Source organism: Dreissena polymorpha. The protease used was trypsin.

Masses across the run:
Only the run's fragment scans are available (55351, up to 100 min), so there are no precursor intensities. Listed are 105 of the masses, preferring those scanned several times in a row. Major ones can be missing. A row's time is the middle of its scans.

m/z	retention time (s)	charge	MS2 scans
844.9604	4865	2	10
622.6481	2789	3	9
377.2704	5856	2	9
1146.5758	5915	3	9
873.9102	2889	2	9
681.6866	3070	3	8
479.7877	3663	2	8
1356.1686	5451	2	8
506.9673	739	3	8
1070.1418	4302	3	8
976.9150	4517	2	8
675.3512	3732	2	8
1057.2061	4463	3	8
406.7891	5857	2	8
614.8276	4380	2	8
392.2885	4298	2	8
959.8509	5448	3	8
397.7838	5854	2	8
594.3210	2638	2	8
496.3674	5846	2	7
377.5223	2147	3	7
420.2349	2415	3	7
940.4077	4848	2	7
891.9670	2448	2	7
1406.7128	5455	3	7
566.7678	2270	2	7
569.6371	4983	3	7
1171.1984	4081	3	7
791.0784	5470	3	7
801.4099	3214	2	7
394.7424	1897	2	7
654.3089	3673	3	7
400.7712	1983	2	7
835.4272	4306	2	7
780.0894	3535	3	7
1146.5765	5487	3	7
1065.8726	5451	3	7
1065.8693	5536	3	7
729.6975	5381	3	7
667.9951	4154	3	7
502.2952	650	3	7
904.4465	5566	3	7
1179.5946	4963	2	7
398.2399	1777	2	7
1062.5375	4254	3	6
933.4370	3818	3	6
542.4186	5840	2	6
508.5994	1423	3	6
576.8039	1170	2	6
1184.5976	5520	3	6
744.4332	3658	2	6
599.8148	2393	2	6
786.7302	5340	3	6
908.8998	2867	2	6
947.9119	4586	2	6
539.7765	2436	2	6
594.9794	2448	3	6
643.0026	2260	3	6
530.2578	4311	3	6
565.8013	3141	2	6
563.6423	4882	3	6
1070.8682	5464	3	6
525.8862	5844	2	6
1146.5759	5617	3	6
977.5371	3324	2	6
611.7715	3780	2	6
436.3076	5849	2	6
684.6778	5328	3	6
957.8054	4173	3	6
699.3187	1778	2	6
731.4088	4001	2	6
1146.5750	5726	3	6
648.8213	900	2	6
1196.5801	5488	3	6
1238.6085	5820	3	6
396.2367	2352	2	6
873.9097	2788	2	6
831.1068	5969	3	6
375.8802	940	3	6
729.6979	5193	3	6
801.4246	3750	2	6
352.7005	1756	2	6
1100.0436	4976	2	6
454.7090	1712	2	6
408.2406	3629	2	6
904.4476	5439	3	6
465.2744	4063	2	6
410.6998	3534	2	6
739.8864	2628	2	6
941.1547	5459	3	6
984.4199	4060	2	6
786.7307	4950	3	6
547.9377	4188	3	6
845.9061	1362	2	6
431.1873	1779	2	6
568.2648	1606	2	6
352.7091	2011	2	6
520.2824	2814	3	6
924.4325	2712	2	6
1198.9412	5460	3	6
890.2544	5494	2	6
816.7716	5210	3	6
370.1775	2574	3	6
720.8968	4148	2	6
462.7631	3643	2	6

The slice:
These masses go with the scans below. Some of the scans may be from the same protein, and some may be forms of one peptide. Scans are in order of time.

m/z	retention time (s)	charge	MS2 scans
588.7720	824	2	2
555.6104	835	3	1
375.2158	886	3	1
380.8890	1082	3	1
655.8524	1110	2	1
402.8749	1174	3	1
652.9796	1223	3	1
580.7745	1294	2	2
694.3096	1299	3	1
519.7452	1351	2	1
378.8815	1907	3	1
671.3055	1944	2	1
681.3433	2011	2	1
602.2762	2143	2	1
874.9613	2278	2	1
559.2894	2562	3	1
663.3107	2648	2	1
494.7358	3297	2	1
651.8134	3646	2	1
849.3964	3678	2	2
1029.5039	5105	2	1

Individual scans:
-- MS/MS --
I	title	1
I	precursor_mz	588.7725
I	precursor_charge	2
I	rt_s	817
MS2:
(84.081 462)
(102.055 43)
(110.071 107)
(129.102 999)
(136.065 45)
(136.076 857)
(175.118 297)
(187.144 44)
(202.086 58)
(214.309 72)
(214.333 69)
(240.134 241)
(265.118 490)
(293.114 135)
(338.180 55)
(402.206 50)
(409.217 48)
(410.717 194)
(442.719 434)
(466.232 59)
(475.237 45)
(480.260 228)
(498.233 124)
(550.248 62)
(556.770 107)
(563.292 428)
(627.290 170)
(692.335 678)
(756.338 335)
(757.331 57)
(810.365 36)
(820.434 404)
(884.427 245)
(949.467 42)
Peak assignments: 175.12 -> y1 +R; 338.18 -> y2 +Y; 409.22 -> y3 +A; 480.26 -> y4 +A; 627.29 -> y5 +M(+15.99); 756.34 -> y6 +E; 884.43 -> y7 +K; 442.72 -> y7^2; 293.11 -> b2 +YE; 550.25 -> b4 +KE; 563.29 -> y5-CH4SO; 692.34 -> y6-CH4SO; 820.43 -> y7-CH4SO; 410.72 -> y7-CH4SO^2; 949.47 -> y8-CH4SO; 498.23 -> y8-H2O^2; 265.12 -> a2; 556.77 -> parent-CH4SO^2; 84.08 -> immonium K-NH3; 102.06 -> immonium E; 136.08 -> immonium Y
First choice: YEKEM(+15.99)AAYR
Conf.: 99%
Source protein: HMG box domain-containing protein (DPMN_112028, A0A9D4QPJ6)

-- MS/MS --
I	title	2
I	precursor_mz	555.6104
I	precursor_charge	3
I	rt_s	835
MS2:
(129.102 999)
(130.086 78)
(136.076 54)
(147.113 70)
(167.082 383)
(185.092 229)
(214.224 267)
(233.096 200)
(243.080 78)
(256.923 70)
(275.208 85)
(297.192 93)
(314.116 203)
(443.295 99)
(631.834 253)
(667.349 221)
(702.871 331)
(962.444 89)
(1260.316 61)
Peak assignments: 147.11 -> y1 +K; 275.21 -> y2 +K; 443.30 -> y4 +PA; 631.83 -> y14^2; 667.35 -> y15^2 +A; 702.87 -> y16^2 +A; 129.10 -> y1-H2O; 130.09 -> y1-NH3; 243.08 -> b2-H2O; 314.12 -> b3-H2O; 233.10 -> a2; 167.08 -> internal SP-H2O; 185.09 -> internal SP; 297.19 -> internal PAK; 136.08 -> immonium Y
First choice: EMAAYRGGGGGGASPAKK
Conf.: 90%
Source protein: HMG box domain-containing protein (DPMN_112028, A0A9D4QPJ6)

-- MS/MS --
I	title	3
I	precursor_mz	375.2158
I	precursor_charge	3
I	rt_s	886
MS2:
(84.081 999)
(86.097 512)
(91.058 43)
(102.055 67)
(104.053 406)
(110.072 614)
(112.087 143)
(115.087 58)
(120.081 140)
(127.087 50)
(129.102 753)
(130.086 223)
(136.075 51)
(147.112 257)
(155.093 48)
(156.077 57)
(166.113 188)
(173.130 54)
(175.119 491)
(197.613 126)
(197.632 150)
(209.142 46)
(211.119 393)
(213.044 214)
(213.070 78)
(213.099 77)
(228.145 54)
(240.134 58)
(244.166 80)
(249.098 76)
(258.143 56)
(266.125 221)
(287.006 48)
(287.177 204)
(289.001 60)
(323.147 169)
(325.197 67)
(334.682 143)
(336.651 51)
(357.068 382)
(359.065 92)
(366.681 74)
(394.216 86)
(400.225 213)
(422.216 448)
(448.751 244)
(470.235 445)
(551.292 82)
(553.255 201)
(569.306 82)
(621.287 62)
Peak assignments: 175.12 -> y1 +R; 166.11 -> y2^2 +R; 287.18 -> y4^2 +LE; 400.23 -> y6^2 +PE; 448.75 -> y7^2 +P; 228.15 -> b2 +AR; 325.20 -> b3 +P; 551.29 -> b5 +PE; 211.12 -> b2-NH3; 86.10 -> immonium L/I; 102.06 -> immonium E; 112.09 -> immonium R-NH3
First choice: ARPPELERR
Conf.: 99%
Source protein: Phospholipid-transporting ATPase (DPMN_048552, A0A9D4DA77)

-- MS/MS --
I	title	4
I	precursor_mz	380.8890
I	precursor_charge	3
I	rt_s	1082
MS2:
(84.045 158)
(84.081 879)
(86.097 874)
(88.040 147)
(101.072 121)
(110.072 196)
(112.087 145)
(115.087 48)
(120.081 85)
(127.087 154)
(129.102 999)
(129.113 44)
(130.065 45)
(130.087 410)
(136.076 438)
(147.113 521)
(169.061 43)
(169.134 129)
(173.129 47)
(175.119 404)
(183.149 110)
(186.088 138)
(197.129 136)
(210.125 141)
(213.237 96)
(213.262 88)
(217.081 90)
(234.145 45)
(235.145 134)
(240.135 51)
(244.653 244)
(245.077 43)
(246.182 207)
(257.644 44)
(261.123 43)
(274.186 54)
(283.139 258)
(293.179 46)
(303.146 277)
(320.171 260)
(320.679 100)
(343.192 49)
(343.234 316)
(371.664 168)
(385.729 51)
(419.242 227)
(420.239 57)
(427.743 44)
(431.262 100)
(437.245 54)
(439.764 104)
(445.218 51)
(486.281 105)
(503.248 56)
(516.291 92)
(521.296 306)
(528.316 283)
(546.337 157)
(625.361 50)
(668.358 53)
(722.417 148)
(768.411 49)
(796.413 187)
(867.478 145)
Peak assignments: 147.11 -> y1 +K; 246.18 -> y2 +V; 431.26 -> y4 +GQ; 528.32 -> y5 +P; 625.36 -> y6 +P; 722.42 -> y7 +P; 439.76 -> y8^2 +R; 521.30 -> y9^2 +Y; 419.24 -> b3 +VYR; 210.13 -> b3^2; 516.29 -> b4 +P; 129.10 -> y1-H2O; 130.09 -> y1-NH3; 235.15 -> a2; 283.14 -> internal PGQ; 84.05 -> immonium Q-NH3; 84.08 -> immonium K-NH3; 101.07 -> immonium Q; 112.09 -> immonium R-NH3; 129.11 -> immonium R; 136.08 -> immonium Y
First choice: VYRPPPGQVK
Conf.: 99%
Source protein: Regulator of G-protein signaling 7 (DPMN_034342, A0A9D4M6N8)

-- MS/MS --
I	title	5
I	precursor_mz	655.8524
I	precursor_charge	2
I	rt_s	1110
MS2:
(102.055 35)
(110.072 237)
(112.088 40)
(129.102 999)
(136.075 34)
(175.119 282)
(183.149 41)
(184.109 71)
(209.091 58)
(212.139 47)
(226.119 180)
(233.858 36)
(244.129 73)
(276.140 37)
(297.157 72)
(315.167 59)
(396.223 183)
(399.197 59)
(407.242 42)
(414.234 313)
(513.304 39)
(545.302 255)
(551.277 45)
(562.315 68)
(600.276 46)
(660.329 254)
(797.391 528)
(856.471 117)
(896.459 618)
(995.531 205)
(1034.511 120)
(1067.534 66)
Peak assignments: 175.12 -> y1 +R; 545.30 -> y4 +LQE; 660.33 -> y5 +D; 797.39 -> y6 +H; 399.20 -> y6^2; 896.46 -> y7 +V; 995.53 -> y8 +V; 562.32 -> y9^2 +K; 315.17 -> b3 +ADK; 414.23 -> b4 +V; 513.30 -> b5 +V; 297.16 -> b3-H2O; 396.22 -> b4-H2O; 244.13 -> internal DK; 102.06 -> immonium E; 110.07 -> immonium H; 112.09 -> immonium R-NH3
First choice: ADKVVHDLQER isolated at M+1
Conf.: 99%
Source protein: Regulator of G-protein signaling 7 (DPMN_034342, A0A9D4M6N8)

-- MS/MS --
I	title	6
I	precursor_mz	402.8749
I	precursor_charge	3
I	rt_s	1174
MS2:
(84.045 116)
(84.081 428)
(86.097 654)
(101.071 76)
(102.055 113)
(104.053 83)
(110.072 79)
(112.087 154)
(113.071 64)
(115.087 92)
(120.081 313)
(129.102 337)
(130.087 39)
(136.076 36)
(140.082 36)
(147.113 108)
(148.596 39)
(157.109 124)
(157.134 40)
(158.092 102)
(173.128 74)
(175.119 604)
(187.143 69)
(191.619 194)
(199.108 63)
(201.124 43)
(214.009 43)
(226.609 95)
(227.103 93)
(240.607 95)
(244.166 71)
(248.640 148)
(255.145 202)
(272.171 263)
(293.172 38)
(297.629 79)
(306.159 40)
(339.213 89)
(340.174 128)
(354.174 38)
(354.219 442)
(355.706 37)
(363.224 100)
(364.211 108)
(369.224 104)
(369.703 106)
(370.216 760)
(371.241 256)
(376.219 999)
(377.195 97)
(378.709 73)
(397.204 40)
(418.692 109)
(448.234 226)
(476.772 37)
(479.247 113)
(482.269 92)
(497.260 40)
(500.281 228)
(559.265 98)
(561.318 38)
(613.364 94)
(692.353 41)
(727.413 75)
Peak assignments: 175.12 -> y1 +R; 272.17 -> y2 +P; 371.24 -> y3 +V; 500.28 -> y4 +E; 613.36 -> y5 +L; 727.41 -> y6 +N; 364.21 -> y6^2; 157.11 -> b2^2 +RR; 240.61 -> b3^2 +S(+79.97); 297.63 -> b4^2 +N; 354.17 -> b5^2 +L; 418.69 -> b6^2 +E; 158.09 -> y1-NH3; 255.15 -> y2-NH3; 354.22 -> y3-NH3; 482.27 -> y4-H2O; 476.77 -> y8-H3PO4^2; 148.60 -> b2-NH3^2; 191.62 -> b3-H3PO4^2; 248.64 -> b4-H3PO4^2; 369.70 -> b6-H3PO4^2; 370.22 -> parent-H3PO4^3; 397.20 -> parent-NH3^3; 84.05 -> immonium E-H2O; 86.10 -> immonium L/I; 102.06 -> immonium E; 112.09 -> immonium R-NH3
First choice: RRS(+79.97)NLEVPR
Conf.: 99%
Source protein: Regulator of G-protein signaling 7 (DPMN_034342, A0A9D4M6N8)

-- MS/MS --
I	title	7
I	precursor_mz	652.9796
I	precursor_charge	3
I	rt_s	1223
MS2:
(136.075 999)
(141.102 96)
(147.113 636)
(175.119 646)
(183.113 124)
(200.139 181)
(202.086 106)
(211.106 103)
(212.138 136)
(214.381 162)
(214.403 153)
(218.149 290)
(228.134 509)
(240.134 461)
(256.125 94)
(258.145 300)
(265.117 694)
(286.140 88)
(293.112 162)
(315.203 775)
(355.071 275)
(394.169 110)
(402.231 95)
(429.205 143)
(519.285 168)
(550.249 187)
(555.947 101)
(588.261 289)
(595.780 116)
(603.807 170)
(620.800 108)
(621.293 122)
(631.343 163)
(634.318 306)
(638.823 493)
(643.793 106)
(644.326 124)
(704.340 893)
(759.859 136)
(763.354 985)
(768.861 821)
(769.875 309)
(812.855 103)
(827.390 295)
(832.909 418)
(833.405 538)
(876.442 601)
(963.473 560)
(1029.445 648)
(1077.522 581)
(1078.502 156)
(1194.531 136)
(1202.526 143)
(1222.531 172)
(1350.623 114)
Relative to scan 1, the neutral mass is about 780.39 Da heavier. Shared peaks include scan 1's b2 and b4. Moved by the same mass, divided by the ion's charge: that scan's y7^2 to 832.91 (y18^2 here).
Peak assignments: 147.11 -> y1 +K; 218.15 -> y2 +A; 315.20 -> y3 +P; 402.23 -> y4 +S; 644.33 -> y8; 638.82 -> y15^2; 704.34 -> y16^2 +M; 768.86 -> y17^2 +E; 832.91 -> y18^2 +K; 293.11 -> b2 +YE; 211.11 -> b3^2 +K; 550.25 -> b4 +E; 200.14 -> y2-H2O; 228.13 -> y5-H2O^2; 759.86 -> y17-H2O^2; 812.86 -> b17-H2O^2; 265.12 -> a2; 240.13 -> internal EK-H2O; 258.15 -> internal EK; 136.08 -> immonium Y; 833.41 -> y18^2 isotope
First choice: YEKEMAAYRGGGGGGASPAK
Conf.: 90%
Source protein: HMG box domain-containing protein (DPMN_112028, A0A9D4QPJ6)

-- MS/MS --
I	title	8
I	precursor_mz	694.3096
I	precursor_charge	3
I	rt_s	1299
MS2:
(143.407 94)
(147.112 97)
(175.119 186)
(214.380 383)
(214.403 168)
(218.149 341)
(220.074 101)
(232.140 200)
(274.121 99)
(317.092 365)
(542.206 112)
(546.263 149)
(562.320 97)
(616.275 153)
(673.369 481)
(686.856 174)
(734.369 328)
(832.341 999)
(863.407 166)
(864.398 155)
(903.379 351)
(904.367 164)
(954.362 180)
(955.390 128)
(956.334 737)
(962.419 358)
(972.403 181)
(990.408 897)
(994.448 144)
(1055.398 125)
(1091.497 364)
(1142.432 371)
Peak assignments: 147.11 -> y1 +K; 218.15 -> y2 +A; 562.32 -> y5 +KTD; 734.37 -> y7 +GD; 863.41 -> y8 +E; 994.45 -> y9 +M; 1091.50 -> y10 +P; 832.34 -> b7; 903.38 -> b8 +A; 990.41 -> b9 +S; 972.40 -> b9-H2O; 962.42 -> a9
First choice: (+42.01)-SSRDQTDASPMEGDKTDAK
Conf.: 99%
Source protein: Caspase-3 (DPMN_026363, A0A9D4LRI7)

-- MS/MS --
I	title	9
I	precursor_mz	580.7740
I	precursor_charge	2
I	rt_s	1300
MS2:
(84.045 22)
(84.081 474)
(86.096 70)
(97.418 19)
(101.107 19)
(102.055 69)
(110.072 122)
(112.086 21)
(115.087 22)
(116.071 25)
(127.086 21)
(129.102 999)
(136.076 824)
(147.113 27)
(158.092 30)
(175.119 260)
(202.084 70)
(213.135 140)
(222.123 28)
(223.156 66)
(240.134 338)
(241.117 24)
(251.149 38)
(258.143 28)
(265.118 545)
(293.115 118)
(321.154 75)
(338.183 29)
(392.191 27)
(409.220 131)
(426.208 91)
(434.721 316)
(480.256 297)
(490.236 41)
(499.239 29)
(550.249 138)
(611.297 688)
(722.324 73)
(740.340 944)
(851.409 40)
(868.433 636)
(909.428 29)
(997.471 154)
Relative to scan 1, the neutral mass is about 16.00 Da lighter. Shared peaks include that scan's b2, b4, y1, y2, y3 and y4. Moved by the same mass, divided by the ion's charge: scan 1's y5 to 611.30, y6 to 740.34, y7 to 868.43, y7^2 to 434.72.
Peak assignments: 175.12 -> y1 +R; 338.18 -> y2 +Y; 409.22 -> y3 +A; 480.26 -> y4 +A; 611.30 -> y5 +M; 740.34 -> y6 +E; 868.43 -> y7 +K; 434.72 -> y7^2; 997.47 -> y8 +E; 499.24 -> y8^2; 293.12 -> b2 +YE; 550.25 -> b4 +KE; 158.09 -> y1-NH3; 321.15 -> y2-NH3; 392.19 -> y3-NH3; 722.32 -> y6-H2O; 851.41 -> y7-NH3; 426.21 -> y7-NH3^2; 490.24 -> y8-H2O^2; 265.12 -> a2; 240.13 -> internal EK-H2O; 258.14 -> internal EK; 84.05 -> immonium E-H2O; 84.08 -> immonium K-NH3; 101.11 -> immonium K; 102.06 -> immonium E; 112.09 -> immonium R-NH3; 136.08 -> immonium Y
First choice: YEKEMAAYR
Conf.: 99%
Source protein: HMG box domain-containing protein (DPMN_112028, A0A9D4QPJ6)

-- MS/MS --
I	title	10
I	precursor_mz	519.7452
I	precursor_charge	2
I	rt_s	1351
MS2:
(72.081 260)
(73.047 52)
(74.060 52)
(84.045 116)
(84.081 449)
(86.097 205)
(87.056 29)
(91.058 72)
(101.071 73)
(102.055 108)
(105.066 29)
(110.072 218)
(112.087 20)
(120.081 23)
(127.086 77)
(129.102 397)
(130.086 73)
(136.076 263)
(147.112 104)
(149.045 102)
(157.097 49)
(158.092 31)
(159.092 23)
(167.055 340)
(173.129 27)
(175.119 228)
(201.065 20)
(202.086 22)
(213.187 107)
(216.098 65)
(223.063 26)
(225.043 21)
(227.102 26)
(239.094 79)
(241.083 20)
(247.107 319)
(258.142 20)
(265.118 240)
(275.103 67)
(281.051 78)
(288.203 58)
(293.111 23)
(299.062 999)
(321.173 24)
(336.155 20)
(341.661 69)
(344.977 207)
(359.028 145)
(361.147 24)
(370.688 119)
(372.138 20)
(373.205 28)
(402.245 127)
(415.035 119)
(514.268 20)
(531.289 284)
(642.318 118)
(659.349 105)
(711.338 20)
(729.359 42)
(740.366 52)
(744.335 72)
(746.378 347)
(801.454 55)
Peak assignments: 175.12 -> y1 +R; 288.20 -> y2 +I; 402.25 -> y3 +N; 531.29 -> y4 +E; 659.35 -> y5 +Q; 746.38 -> y6 +S; 293.11 -> b2 +EY; 158.09 -> y1-NH3; 642.32 -> y5-NH3; 321.17 -> y5-H2O^2; 729.36 -> y6-NH3; 275.10 -> b2-H2O; 102.06 -> a1; 265.12 -> a2; 84.05 -> immonium E-H2O; 86.10 -> immonium L/I; 87.06 -> immonium N; 101.07 -> immonium Q; 112.09 -> immonium R-NH3; 136.08 -> immonium Y
First choice: EYSQENIR
Conf.: 99%
Source protein: Regulator of G-protein signaling 7 (DPMN_034342, A0A9D4M6N8)

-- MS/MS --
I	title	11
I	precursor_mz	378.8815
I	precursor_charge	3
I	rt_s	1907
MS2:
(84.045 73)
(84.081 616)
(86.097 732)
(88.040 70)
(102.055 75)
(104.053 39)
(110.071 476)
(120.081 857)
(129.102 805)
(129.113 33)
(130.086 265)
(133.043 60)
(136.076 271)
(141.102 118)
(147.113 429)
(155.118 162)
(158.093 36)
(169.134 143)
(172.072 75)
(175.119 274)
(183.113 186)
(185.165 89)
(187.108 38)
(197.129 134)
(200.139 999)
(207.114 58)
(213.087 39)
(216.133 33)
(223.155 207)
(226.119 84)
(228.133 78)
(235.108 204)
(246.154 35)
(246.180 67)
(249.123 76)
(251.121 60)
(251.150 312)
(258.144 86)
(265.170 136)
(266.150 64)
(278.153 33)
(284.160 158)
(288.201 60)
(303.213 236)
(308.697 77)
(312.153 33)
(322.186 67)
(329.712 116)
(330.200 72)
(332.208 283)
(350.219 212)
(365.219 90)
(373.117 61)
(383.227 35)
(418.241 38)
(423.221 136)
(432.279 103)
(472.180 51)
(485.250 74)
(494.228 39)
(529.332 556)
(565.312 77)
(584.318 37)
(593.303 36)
Peak assignments: 147.11 -> y1 +K; 423.22 -> y3 +FE; 251.15 -> b2 +HL; 350.22 -> b3 +V; 584.32 -> b5 +FS; 129.10 -> y1-H2O; 130.09 -> y1-NH3; 258.14 -> y2-H2O; 332.21 -> b3-H2O; 223.16 -> a2; 84.05 -> immonium E-H2O; 84.08 -> immonium K-NH3; 86.10 -> immonium L/I; 102.06 -> immonium E; 110.07 -> immonium H; 120.08 -> immonium F
First choice: HLVFSKFEK
Conf.: 99%
Source protein: Regulator of G-protein signaling 7 (DPMN_034342, A0A9D4M6N8)

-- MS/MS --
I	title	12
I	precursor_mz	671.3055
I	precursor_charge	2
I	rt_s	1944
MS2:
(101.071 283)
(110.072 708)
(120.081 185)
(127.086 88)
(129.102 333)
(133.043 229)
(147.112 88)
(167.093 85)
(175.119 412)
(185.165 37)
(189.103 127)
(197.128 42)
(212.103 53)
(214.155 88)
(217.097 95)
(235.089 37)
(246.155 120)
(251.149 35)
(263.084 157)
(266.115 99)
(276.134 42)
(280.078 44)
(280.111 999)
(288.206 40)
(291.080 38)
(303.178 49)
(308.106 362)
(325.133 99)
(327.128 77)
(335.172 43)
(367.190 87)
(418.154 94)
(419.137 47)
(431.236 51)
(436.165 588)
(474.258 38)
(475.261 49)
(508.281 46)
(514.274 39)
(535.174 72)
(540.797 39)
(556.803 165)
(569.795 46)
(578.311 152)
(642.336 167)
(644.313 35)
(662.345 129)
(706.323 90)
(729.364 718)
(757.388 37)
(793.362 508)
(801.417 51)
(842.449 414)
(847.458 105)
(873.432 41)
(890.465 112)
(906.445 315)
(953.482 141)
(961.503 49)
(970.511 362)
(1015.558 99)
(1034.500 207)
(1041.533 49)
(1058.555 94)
Peak assignments: 175.12 -> y1 +R; 303.18 -> y2 +Q; 431.24 -> y3 +Q; 706.32 -> y5 +QM(+15.99); 793.36 -> y6 +S; 906.45 -> y7 +I; 1034.50 -> y8 +Q; 308.11 -> b2 +C(+57.02)F; 436.17 -> b3 +Q; 514.27 -> y4-CH4SO; 642.34 -> y5-CH4SO; 729.36 -> y6-CH4SO; 842.45 -> y7-CH4SO; 970.51 -> y8-CH4SO; 418.15 -> b3-H2O; 419.14 -> b3-NH3; 133.04 -> a1; 280.11 -> a2; 276.13 -> internal FQ; 101.07 -> immonium Q; 120.08 -> immonium F
First choice: C(+57.02)FQISQM(+15.99)QQR
Conf.: 99%
Source protein: Regulator of G-protein signaling 7 (DPMN_034342, A0A9D4M6N8)

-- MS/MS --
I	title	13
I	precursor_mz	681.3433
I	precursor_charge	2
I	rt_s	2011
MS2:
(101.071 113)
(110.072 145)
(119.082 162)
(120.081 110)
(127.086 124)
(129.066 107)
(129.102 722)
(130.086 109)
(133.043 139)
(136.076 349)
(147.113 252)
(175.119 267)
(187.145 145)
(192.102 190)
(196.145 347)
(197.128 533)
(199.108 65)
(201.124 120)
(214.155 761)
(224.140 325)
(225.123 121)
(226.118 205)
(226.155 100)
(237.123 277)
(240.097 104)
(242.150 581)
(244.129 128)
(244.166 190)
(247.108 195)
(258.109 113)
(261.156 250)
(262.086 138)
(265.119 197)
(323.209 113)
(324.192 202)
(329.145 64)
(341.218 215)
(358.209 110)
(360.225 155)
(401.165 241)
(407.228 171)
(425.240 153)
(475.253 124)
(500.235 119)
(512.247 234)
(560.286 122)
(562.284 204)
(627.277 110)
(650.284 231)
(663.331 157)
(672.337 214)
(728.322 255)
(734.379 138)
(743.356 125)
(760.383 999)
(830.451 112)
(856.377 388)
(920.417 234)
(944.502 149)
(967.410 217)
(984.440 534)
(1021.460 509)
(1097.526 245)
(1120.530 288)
Peak assignments: 147.11 -> y1 +K; 261.16 -> y2 +N; 360.23 -> y3 +V; 475.25 -> y4 +D; 562.28 -> y5 +S; 663.33 -> y6 +T; 760.38 -> y7 +P; 920.42 -> y8 +C(+57.02); 1021.46 -> y9 +T; 1120.53 -> y10 +V; 242.15 -> b2 +QL; 341.22 -> b3 +V; 129.10 -> y1-H2O; 130.09 -> y1-NH3; 244.13 -> y2-NH3; 743.36 -> y7-NH3; 224.14 -> b2-H2O; 225.12 -> b2-NH3; 323.21 -> b3-H2O; 324.19 -> b3-NH3; 425.24 -> b4-NH3; 984.44 -> b9-H2O; 101.07 -> a1; 214.16 -> a2; 672.34 -> parent-H2O^2; 199.11 -> internal PT; 201.12 -> internal VT; 262.09 -> internal TC(+57.02); 329.15 -> internal DVN; 401.17 -> internal PTSD; 500.24 -> internal PTSDV; 133.04 -> immonium C(cam)
First choice: QLVTC(+57.02)PTSDVNK
Conf.: 99%
Source protein: Regulator of G-protein signaling 7 (DPMN_034342, A0A9D4M6N8)

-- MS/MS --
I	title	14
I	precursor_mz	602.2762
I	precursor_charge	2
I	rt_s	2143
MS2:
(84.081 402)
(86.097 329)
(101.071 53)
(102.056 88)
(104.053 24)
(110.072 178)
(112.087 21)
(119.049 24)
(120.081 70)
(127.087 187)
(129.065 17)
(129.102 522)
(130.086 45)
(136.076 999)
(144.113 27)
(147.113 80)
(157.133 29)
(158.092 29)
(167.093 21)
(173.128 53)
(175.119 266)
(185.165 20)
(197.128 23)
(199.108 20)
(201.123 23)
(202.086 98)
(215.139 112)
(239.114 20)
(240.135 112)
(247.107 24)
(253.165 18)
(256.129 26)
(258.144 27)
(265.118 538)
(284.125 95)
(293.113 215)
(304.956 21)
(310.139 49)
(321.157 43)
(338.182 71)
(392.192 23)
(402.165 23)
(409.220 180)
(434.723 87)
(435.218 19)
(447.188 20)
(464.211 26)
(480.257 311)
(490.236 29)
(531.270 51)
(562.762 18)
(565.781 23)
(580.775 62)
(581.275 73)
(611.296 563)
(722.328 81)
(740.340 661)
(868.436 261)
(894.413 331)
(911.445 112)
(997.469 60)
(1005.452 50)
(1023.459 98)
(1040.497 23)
Compared with scan 9, this peptide measures about 43.00 Da heavier. The peaks in common include scan 9's b2, y1, y2, y3, y4, y5 and y6. Shifted by that mass: scan 9's y7 to 911.45.
Peak assignments: 175.12 -> y1 +R; 338.18 -> y2 +Y; 409.22 -> y3 +A; 480.26 -> y4 +A; 611.30 -> y5 +M; 740.34 -> y6 +E; 911.45 -> y7 +K(+43.01); 293.11 -> b2 +YE; 464.21 -> b3 +K(+43.01); 158.09 -> y1-NH3; 321.16 -> y2-NH3; 392.19 -> y3-NH3; 722.33 -> y6-H2O; 894.41 -> y7-NH3; 1023.46 -> y8-NH3; 447.19 -> b3-NH3; 265.12 -> a2; 102.06 -> immonium E; 104.05 -> immonium M; 112.09 -> immonium R-NH3; 136.08 -> immonium Y
First choice: YEK(+43.01)EMAAYR
Conf.: 90%
Source protein: HMG box domain-containing protein (DPMN_112028, A0A9D4QPJ6)

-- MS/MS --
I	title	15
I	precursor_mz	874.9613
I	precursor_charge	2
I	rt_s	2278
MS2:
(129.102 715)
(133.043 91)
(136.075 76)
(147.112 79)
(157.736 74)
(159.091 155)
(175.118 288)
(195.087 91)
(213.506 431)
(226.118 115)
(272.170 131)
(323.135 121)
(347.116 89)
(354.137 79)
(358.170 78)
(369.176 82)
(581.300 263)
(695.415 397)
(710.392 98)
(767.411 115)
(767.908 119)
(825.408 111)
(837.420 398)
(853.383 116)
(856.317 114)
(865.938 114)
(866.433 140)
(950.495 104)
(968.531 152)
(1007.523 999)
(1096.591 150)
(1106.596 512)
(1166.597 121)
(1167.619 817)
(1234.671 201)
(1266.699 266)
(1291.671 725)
Peak assignments: 175.12 -> y1 +R; 272.17 -> y2 +P; 695.42 -> y6; 968.53 -> y8 +C(+57.02)I; 1096.59 -> y9 +Q; 1167.62 -> y10 +A; 1266.70 -> y11 +V; 581.30 -> b5; 354.14 -> internal SEH; 133.04 -> immonium C(cam)
First choice: KSEHVAQC(+57.02)IPLNVPR isolated at M+1
Conf.: 90%
Source protein: Regulator of G-protein signaling 7 (DPMN_034342, A0A9D4M6N8)

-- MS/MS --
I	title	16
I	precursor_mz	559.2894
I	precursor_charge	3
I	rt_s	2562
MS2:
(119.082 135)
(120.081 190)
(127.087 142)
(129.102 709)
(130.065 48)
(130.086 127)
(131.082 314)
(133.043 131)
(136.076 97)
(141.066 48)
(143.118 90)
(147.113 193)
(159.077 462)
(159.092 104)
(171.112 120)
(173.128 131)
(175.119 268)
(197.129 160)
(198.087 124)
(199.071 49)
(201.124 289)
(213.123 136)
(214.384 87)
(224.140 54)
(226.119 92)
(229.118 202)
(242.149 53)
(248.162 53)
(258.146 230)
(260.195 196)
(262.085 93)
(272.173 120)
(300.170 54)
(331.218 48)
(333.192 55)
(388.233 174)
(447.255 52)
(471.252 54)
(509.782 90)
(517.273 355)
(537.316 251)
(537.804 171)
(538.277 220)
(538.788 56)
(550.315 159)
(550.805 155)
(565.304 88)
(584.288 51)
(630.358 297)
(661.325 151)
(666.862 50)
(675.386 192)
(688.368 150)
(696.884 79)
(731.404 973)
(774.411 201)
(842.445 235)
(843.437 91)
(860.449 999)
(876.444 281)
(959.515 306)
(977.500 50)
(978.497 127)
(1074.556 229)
Relative to scan 13, this peptide measures about 314.17 Da heavier. Shared peaks include that scan's b2 and y1. Shifted by that mass: that scan's y6 to 977.50 (y8 here), y7 to 1074.56 (y9 here).
Peak assignments: 147.11 -> y1 +K; 333.19 -> y2 +W; 977.50 -> y8; 1074.56 -> y9 +P; 242.15 -> b2 +QL; 129.10 -> y1-H2O; 130.09 -> y1-NH3; 224.14 -> b2-H2O; 584.29 -> b5-H2O; 133.04 -> immonium C(cam); 159.09 -> immonium W
First choice: QLVTC(+57.02)PTSDVNKWK
Conf.: 90%
Source protein: Regulator of G-protein signaling 7 (DPMN_034342, A0A9D4M6N8)

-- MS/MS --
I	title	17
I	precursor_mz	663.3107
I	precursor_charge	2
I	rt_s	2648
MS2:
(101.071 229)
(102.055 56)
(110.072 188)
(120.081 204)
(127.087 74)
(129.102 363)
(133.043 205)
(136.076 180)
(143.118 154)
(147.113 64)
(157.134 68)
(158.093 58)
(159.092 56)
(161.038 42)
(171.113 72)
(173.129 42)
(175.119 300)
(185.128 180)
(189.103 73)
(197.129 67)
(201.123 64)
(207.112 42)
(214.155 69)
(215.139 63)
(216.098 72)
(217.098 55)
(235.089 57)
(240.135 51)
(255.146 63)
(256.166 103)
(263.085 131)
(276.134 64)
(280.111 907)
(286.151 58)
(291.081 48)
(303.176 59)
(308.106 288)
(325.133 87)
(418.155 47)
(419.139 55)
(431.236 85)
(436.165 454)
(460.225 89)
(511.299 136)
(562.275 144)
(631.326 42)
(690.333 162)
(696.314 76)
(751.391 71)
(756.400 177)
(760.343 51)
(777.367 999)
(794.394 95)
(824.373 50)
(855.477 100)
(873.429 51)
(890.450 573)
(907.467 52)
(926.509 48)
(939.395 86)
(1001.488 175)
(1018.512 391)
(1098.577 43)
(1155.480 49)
Against scan 12, the neutral mass is about 15.99 Da lighter. The peaks in common include that scan's b2, b3, y1, y2 and y3. Moved by the same mass: that scan's y5 to 690.33, y6 to 777.37, y7 to 890.45, y8 to 1018.51.
Peak assignments: 175.12 -> y1 +R; 303.18 -> y2 +Q; 431.24 -> y3 +Q; 562.28 -> y4 +M; 690.33 -> y5 +Q; 777.37 -> y6 +S; 890.45 -> y7 +I; 1018.51 -> y8 +Q; 308.11 -> b2 +C(+57.02)F; 436.17 -> b3 +Q; 158.09 -> y1-NH3; 286.15 -> y2-NH3; 760.34 -> y6-NH3; 873.43 -> y7-NH3; 1001.49 -> y8-NH3; 418.16 -> b3-H2O; 419.14 -> b3-NH3; 133.04 -> a1; 280.11 -> a2; 173.13 -> internal IS-CO; 201.12 -> internal IS; 216.10 -> internal SQ; 276.13 -> internal FQ; 460.23 -> internal ISQM; 101.07 -> immonium Q; 120.08 -> immonium F
First choice: C(+57.02)FQISQMQQR
Conf.: 99%
Source protein: Regulator of G-protein signaling 7 (DPMN_034342, A0A9D4M6N8)

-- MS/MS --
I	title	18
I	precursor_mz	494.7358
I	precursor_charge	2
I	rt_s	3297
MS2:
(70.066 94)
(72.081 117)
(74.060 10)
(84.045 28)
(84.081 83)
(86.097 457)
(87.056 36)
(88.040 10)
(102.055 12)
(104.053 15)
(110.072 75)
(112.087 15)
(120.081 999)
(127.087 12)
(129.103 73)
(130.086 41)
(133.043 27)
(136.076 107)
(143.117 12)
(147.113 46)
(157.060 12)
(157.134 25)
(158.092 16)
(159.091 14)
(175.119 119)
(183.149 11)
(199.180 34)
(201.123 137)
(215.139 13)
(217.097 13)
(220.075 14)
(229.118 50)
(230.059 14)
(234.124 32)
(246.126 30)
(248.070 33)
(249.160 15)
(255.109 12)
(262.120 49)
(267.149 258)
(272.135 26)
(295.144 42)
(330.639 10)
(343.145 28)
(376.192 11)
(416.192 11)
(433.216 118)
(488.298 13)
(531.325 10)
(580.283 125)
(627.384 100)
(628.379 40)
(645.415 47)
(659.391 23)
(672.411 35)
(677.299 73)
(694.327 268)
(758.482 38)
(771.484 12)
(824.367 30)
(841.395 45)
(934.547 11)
Peak assignments: 175.12 -> y1 +R; 376.19 -> y3 +SN; 433.22 -> y4 +G; 580.28 -> y5 +F; 694.33 -> y6 +N; 841.40 -> y7 +F; 295.14 -> b2 +FF; 158.09 -> y1-NH3; 272.14 -> y2-NH3; 416.19 -> y4-NH3; 677.30 -> y6-NH3; 824.37 -> y7-NH3; 267.15 -> a2; 234.12 -> internal FN-CO; 262.12 -> internal FN; 87.06 -> immonium N; 112.09 -> immonium R-NH3; 120.08 -> immonium F
First choice: FFNFGSNR
Conf.: 99%
Source protein: Regulator of G-protein signaling 7 (DPMN_034342, A0A9D4M6N8)

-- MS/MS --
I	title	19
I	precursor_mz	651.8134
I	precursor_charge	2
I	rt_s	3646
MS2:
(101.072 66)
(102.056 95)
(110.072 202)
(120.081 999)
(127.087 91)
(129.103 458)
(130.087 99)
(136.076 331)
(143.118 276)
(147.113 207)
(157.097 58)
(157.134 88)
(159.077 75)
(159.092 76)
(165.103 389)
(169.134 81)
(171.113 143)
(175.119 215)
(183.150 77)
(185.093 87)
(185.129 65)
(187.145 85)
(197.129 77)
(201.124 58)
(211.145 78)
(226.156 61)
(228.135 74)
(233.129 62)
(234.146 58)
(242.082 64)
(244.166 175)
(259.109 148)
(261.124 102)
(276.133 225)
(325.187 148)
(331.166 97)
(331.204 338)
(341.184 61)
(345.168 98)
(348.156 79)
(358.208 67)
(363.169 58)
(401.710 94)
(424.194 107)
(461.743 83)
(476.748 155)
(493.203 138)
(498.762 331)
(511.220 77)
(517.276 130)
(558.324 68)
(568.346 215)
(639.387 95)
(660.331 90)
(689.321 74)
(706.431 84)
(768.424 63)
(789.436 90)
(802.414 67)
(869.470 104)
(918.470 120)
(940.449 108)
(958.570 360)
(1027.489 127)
Peak assignments: 147.11 -> y1 +K; 234.15 -> y2 +S; 331.20 -> y3 +P; 517.28 -> y4 +W; 940.45 -> y7 +PYY; 1027.49 -> y8 +S; 276.13 -> b2 +FQ; 363.17 -> b3 +S; 129.10 -> y1-H2O; 130.09 -> y1-NH3; 259.11 -> b2-NH3; 348.16 -> internal SPY; 511.22 -> internal SPYY; 101.07 -> immonium Q; 120.08 -> immonium F; 136.08 -> immonium Y; 159.09 -> immonium W
First choice: FQSPYYWPSK
Conf.: 99%
Source protein: Regulator of G-protein signaling 7 (DPMN_034342, A0A9D4M6N8)
Probably co-isolated: VAPEEHPVLLTEAPLNPK (3+), giving 171.11 -> b2; 244.17 -> y2; 358.21 -> y3; 568.35 -> y5; 639.39 -> y6; 768.42 -> y7; 869.47 -> y8

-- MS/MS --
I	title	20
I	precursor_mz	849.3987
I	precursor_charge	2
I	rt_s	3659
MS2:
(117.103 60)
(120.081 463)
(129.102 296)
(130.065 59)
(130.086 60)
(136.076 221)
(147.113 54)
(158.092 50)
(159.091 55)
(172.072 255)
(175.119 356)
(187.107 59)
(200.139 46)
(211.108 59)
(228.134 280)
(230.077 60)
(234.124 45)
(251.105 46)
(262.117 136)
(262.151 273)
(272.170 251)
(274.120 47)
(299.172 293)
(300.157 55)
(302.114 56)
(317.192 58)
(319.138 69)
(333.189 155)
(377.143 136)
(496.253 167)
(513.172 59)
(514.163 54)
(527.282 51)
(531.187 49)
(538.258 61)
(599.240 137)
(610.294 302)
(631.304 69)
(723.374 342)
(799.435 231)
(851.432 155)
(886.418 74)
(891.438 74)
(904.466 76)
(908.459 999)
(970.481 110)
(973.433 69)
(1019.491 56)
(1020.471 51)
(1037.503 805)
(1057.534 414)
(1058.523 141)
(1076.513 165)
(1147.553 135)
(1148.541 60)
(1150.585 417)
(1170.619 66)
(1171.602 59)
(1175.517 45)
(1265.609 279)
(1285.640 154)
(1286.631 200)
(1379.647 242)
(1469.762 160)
Peak assignments: 175.12 -> y1 +R; 262.15 -> y2 +S; 333.19 -> y3 +A; 496.25 -> y4 +Y; 610.29 -> y5 +N; 723.37 -> y6 +L; 851.43 -> y7 +Q; 908.46 -> y8 +G; 1037.50 -> y9 +E; 1150.59 -> y10 +L; 1265.61 -> y11 +D; 1379.65 -> y12 +N; 172.07 -> b2 +GN; 319.14 -> b3 +F; 158.09 -> y1-NH3; 891.44 -> y8-NH3; 1019.49 -> y9-H2O; 1020.47 -> y9-NH3; 302.11 -> b3-NH3; 531.19 -> b5-NH3; 200.14 -> internal LN-CO; 228.13 -> internal LN; 230.08 -> internal ND; 234.12 -> internal NF-CO; 262.12 -> internal NF; 299.17 -> internal GQL; 300.16 -> internal LEG; 377.14 -> internal FND; 120.08 -> immonium F; 136.08 -> immonium Y
First choice: GNFNDLEGQLNYASR
Conf.: 99%
Source protein: Choline/carnitine acyltransferase domain-containing protein (DPMN_151398, A0A9D4J2X4)

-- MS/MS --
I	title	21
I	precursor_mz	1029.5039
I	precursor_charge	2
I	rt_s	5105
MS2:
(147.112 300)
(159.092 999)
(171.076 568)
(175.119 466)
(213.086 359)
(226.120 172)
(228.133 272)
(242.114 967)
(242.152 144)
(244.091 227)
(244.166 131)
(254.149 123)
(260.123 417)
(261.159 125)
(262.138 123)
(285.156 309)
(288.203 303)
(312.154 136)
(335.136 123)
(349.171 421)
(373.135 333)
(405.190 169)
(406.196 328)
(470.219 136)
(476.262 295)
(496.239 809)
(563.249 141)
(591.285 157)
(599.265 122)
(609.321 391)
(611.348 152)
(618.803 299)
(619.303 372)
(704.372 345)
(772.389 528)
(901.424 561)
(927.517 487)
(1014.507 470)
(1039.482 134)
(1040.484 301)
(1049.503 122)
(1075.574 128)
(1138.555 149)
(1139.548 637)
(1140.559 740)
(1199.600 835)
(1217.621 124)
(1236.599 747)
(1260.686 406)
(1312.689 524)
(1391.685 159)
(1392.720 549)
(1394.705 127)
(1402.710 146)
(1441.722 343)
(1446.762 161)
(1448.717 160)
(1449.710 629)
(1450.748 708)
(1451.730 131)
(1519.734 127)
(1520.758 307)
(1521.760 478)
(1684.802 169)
Peak assignments: 147.11 -> y1 +K; 262.14 -> y2 +D; 349.17 -> y3 +S; 496.24 -> y4 +F; 609.32 -> y5 +I; 772.39 -> y6 +Y; 901.42 -> y7 +E; 1014.51 -> y8 +I; 1199.60 -> y10 +GQ; 1312.69 -> y11 +L; 1441.72 -> y12 +E; 1684.80 -> y14 +NE; 260.12 -> b3 +STA; 591.29 -> y10-H2O^2; 171.08 -> b2-H2O; 242.11 -> b3-H2O; 470.22 -> b5-NH3; 599.27 -> b6-NH3; 1138.56 -> b11-H2O; 1139.55 -> b11-NH3; 228.13 -> internal LN; 244.09 -> internal NE; 261.16 -> internal IF; 373.14 -> internal NEE; 406.20 -> internal IEY; 1140.56 -> b11-NH3 isotope
First choice: STALNEELGQIEYIFSDK isolated at M+1
Conf.: 90%
Close rivals: STALN(+0.98)EELGQIEYIFSDK, 5%
Source protein: Phospholipid-transporting ATPase (DPMN_048552, A0A9D4DA77)

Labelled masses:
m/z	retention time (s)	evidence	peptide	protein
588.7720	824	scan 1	YEKEM(+15.99)AAYR	HMG box domain-containing protein (A0A9D4QPJ6)
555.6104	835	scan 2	EMAAYRGGGGGGASPAKK	HMG box domain-containing protein (A0A9D4QPJ6)
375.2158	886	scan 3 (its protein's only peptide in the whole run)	ARPPELERR	Phospholipid-transporting ATPase (A0A9D4DA77) (rests on one peptide)
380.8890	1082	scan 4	VYRPPPGQVK	Regulator of G-protein signaling 7 (A0A9D4M6N8)
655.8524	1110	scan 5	ADKVVHDLQER isolated at M+1	Regulator of G-protein signaling 7 (A0A9D4M6N8)
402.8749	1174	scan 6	RRS(+79.97)NLEVPR	Regulator of G-protein signaling 7 (A0A9D4M6N8)
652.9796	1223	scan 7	YEKEMAAYRGGGGGGASPAK	HMG box domain-containing protein (A0A9D4QPJ6)
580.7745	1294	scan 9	YEKEMAAYR	HMG box domain-containing protein (A0A9D4QPJ6)
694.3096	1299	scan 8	(+42.01)-SSRDQTDASPMEGDKTDAK	Caspase-3 (A0A9D4LRI7)
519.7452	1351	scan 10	EYSQENIR	Regulator of G-protein signaling 7 (A0A9D4M6N8)
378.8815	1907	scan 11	HLVFSKFEK	Regulator of G-protein signaling 7 (A0A9D4M6N8)
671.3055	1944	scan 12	C(+57.02)FQISQM(+15.99)QQR	Regulator of G-protein signaling 7 (A0A9D4M6N8)
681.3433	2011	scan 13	QLVTC(+57.02)PTSDVNK	Regulator of G-protein signaling 7 (A0A9D4M6N8)
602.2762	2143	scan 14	YEK(+43.01)EMAAYR	HMG box domain-containing protein (A0A9D4QPJ6)
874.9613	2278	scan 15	KSEHVAQC(+57.02)IPLNVPR isolated at M+1	Regulator of G-protein signaling 7 (A0A9D4M6N8)
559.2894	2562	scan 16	QLVTC(+57.02)PTSDVNKWK	Regulator of G-protein signaling 7 (A0A9D4M6N8)
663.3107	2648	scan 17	C(+57.02)FQISQMQQR	Regulator of G-protein signaling 7 (A0A9D4M6N8)
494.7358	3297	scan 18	FFNFGSNR	Regulator of G-protein signaling 7 (A0A9D4M6N8)
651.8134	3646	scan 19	FQSPYYWPSK	Regulator of G-protein signaling 7 (A0A9D4M6N8)
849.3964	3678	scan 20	GNFNDLEGQLNYASR	Choline/carnitine acyltransferase domain-containing protein (A0A9D4J2X4)
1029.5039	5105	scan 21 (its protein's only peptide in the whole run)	STALNEELGQIEYIFSDK isolated at M+1	Phospholipid-transporting ATPase (A0A9D4DA77) (rests on one peptide)

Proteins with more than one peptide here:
- Scans 1, 2, 7, 9 and 14: 3 peptides of HMG box domain-containing protein (DPMN_112028, A0A9D4QPJ6). These scans cover residues 155-175 of its 205 residues.
- Scans 3 and 21: 2 peptides of Phospholipid-transporting ATPase (DPMN_048552, A0A9D4DA77). These scans cover residues 11-19 and 427-444 of its 1272 residues.
- Scans 4, 5, 6, 10, 11, 12, 13, 15, 16, 17, 18 and 19: 11 peptides of Regulator of G-protein signaling 7 (DPMN_034342, A0A9D4M6N8). These scans cover residues 13-21, 103-112, 177-187, 192-201, 210-219, 327-334, 341-354, 439-446, 523-531 and 545-559 of its 570 residues.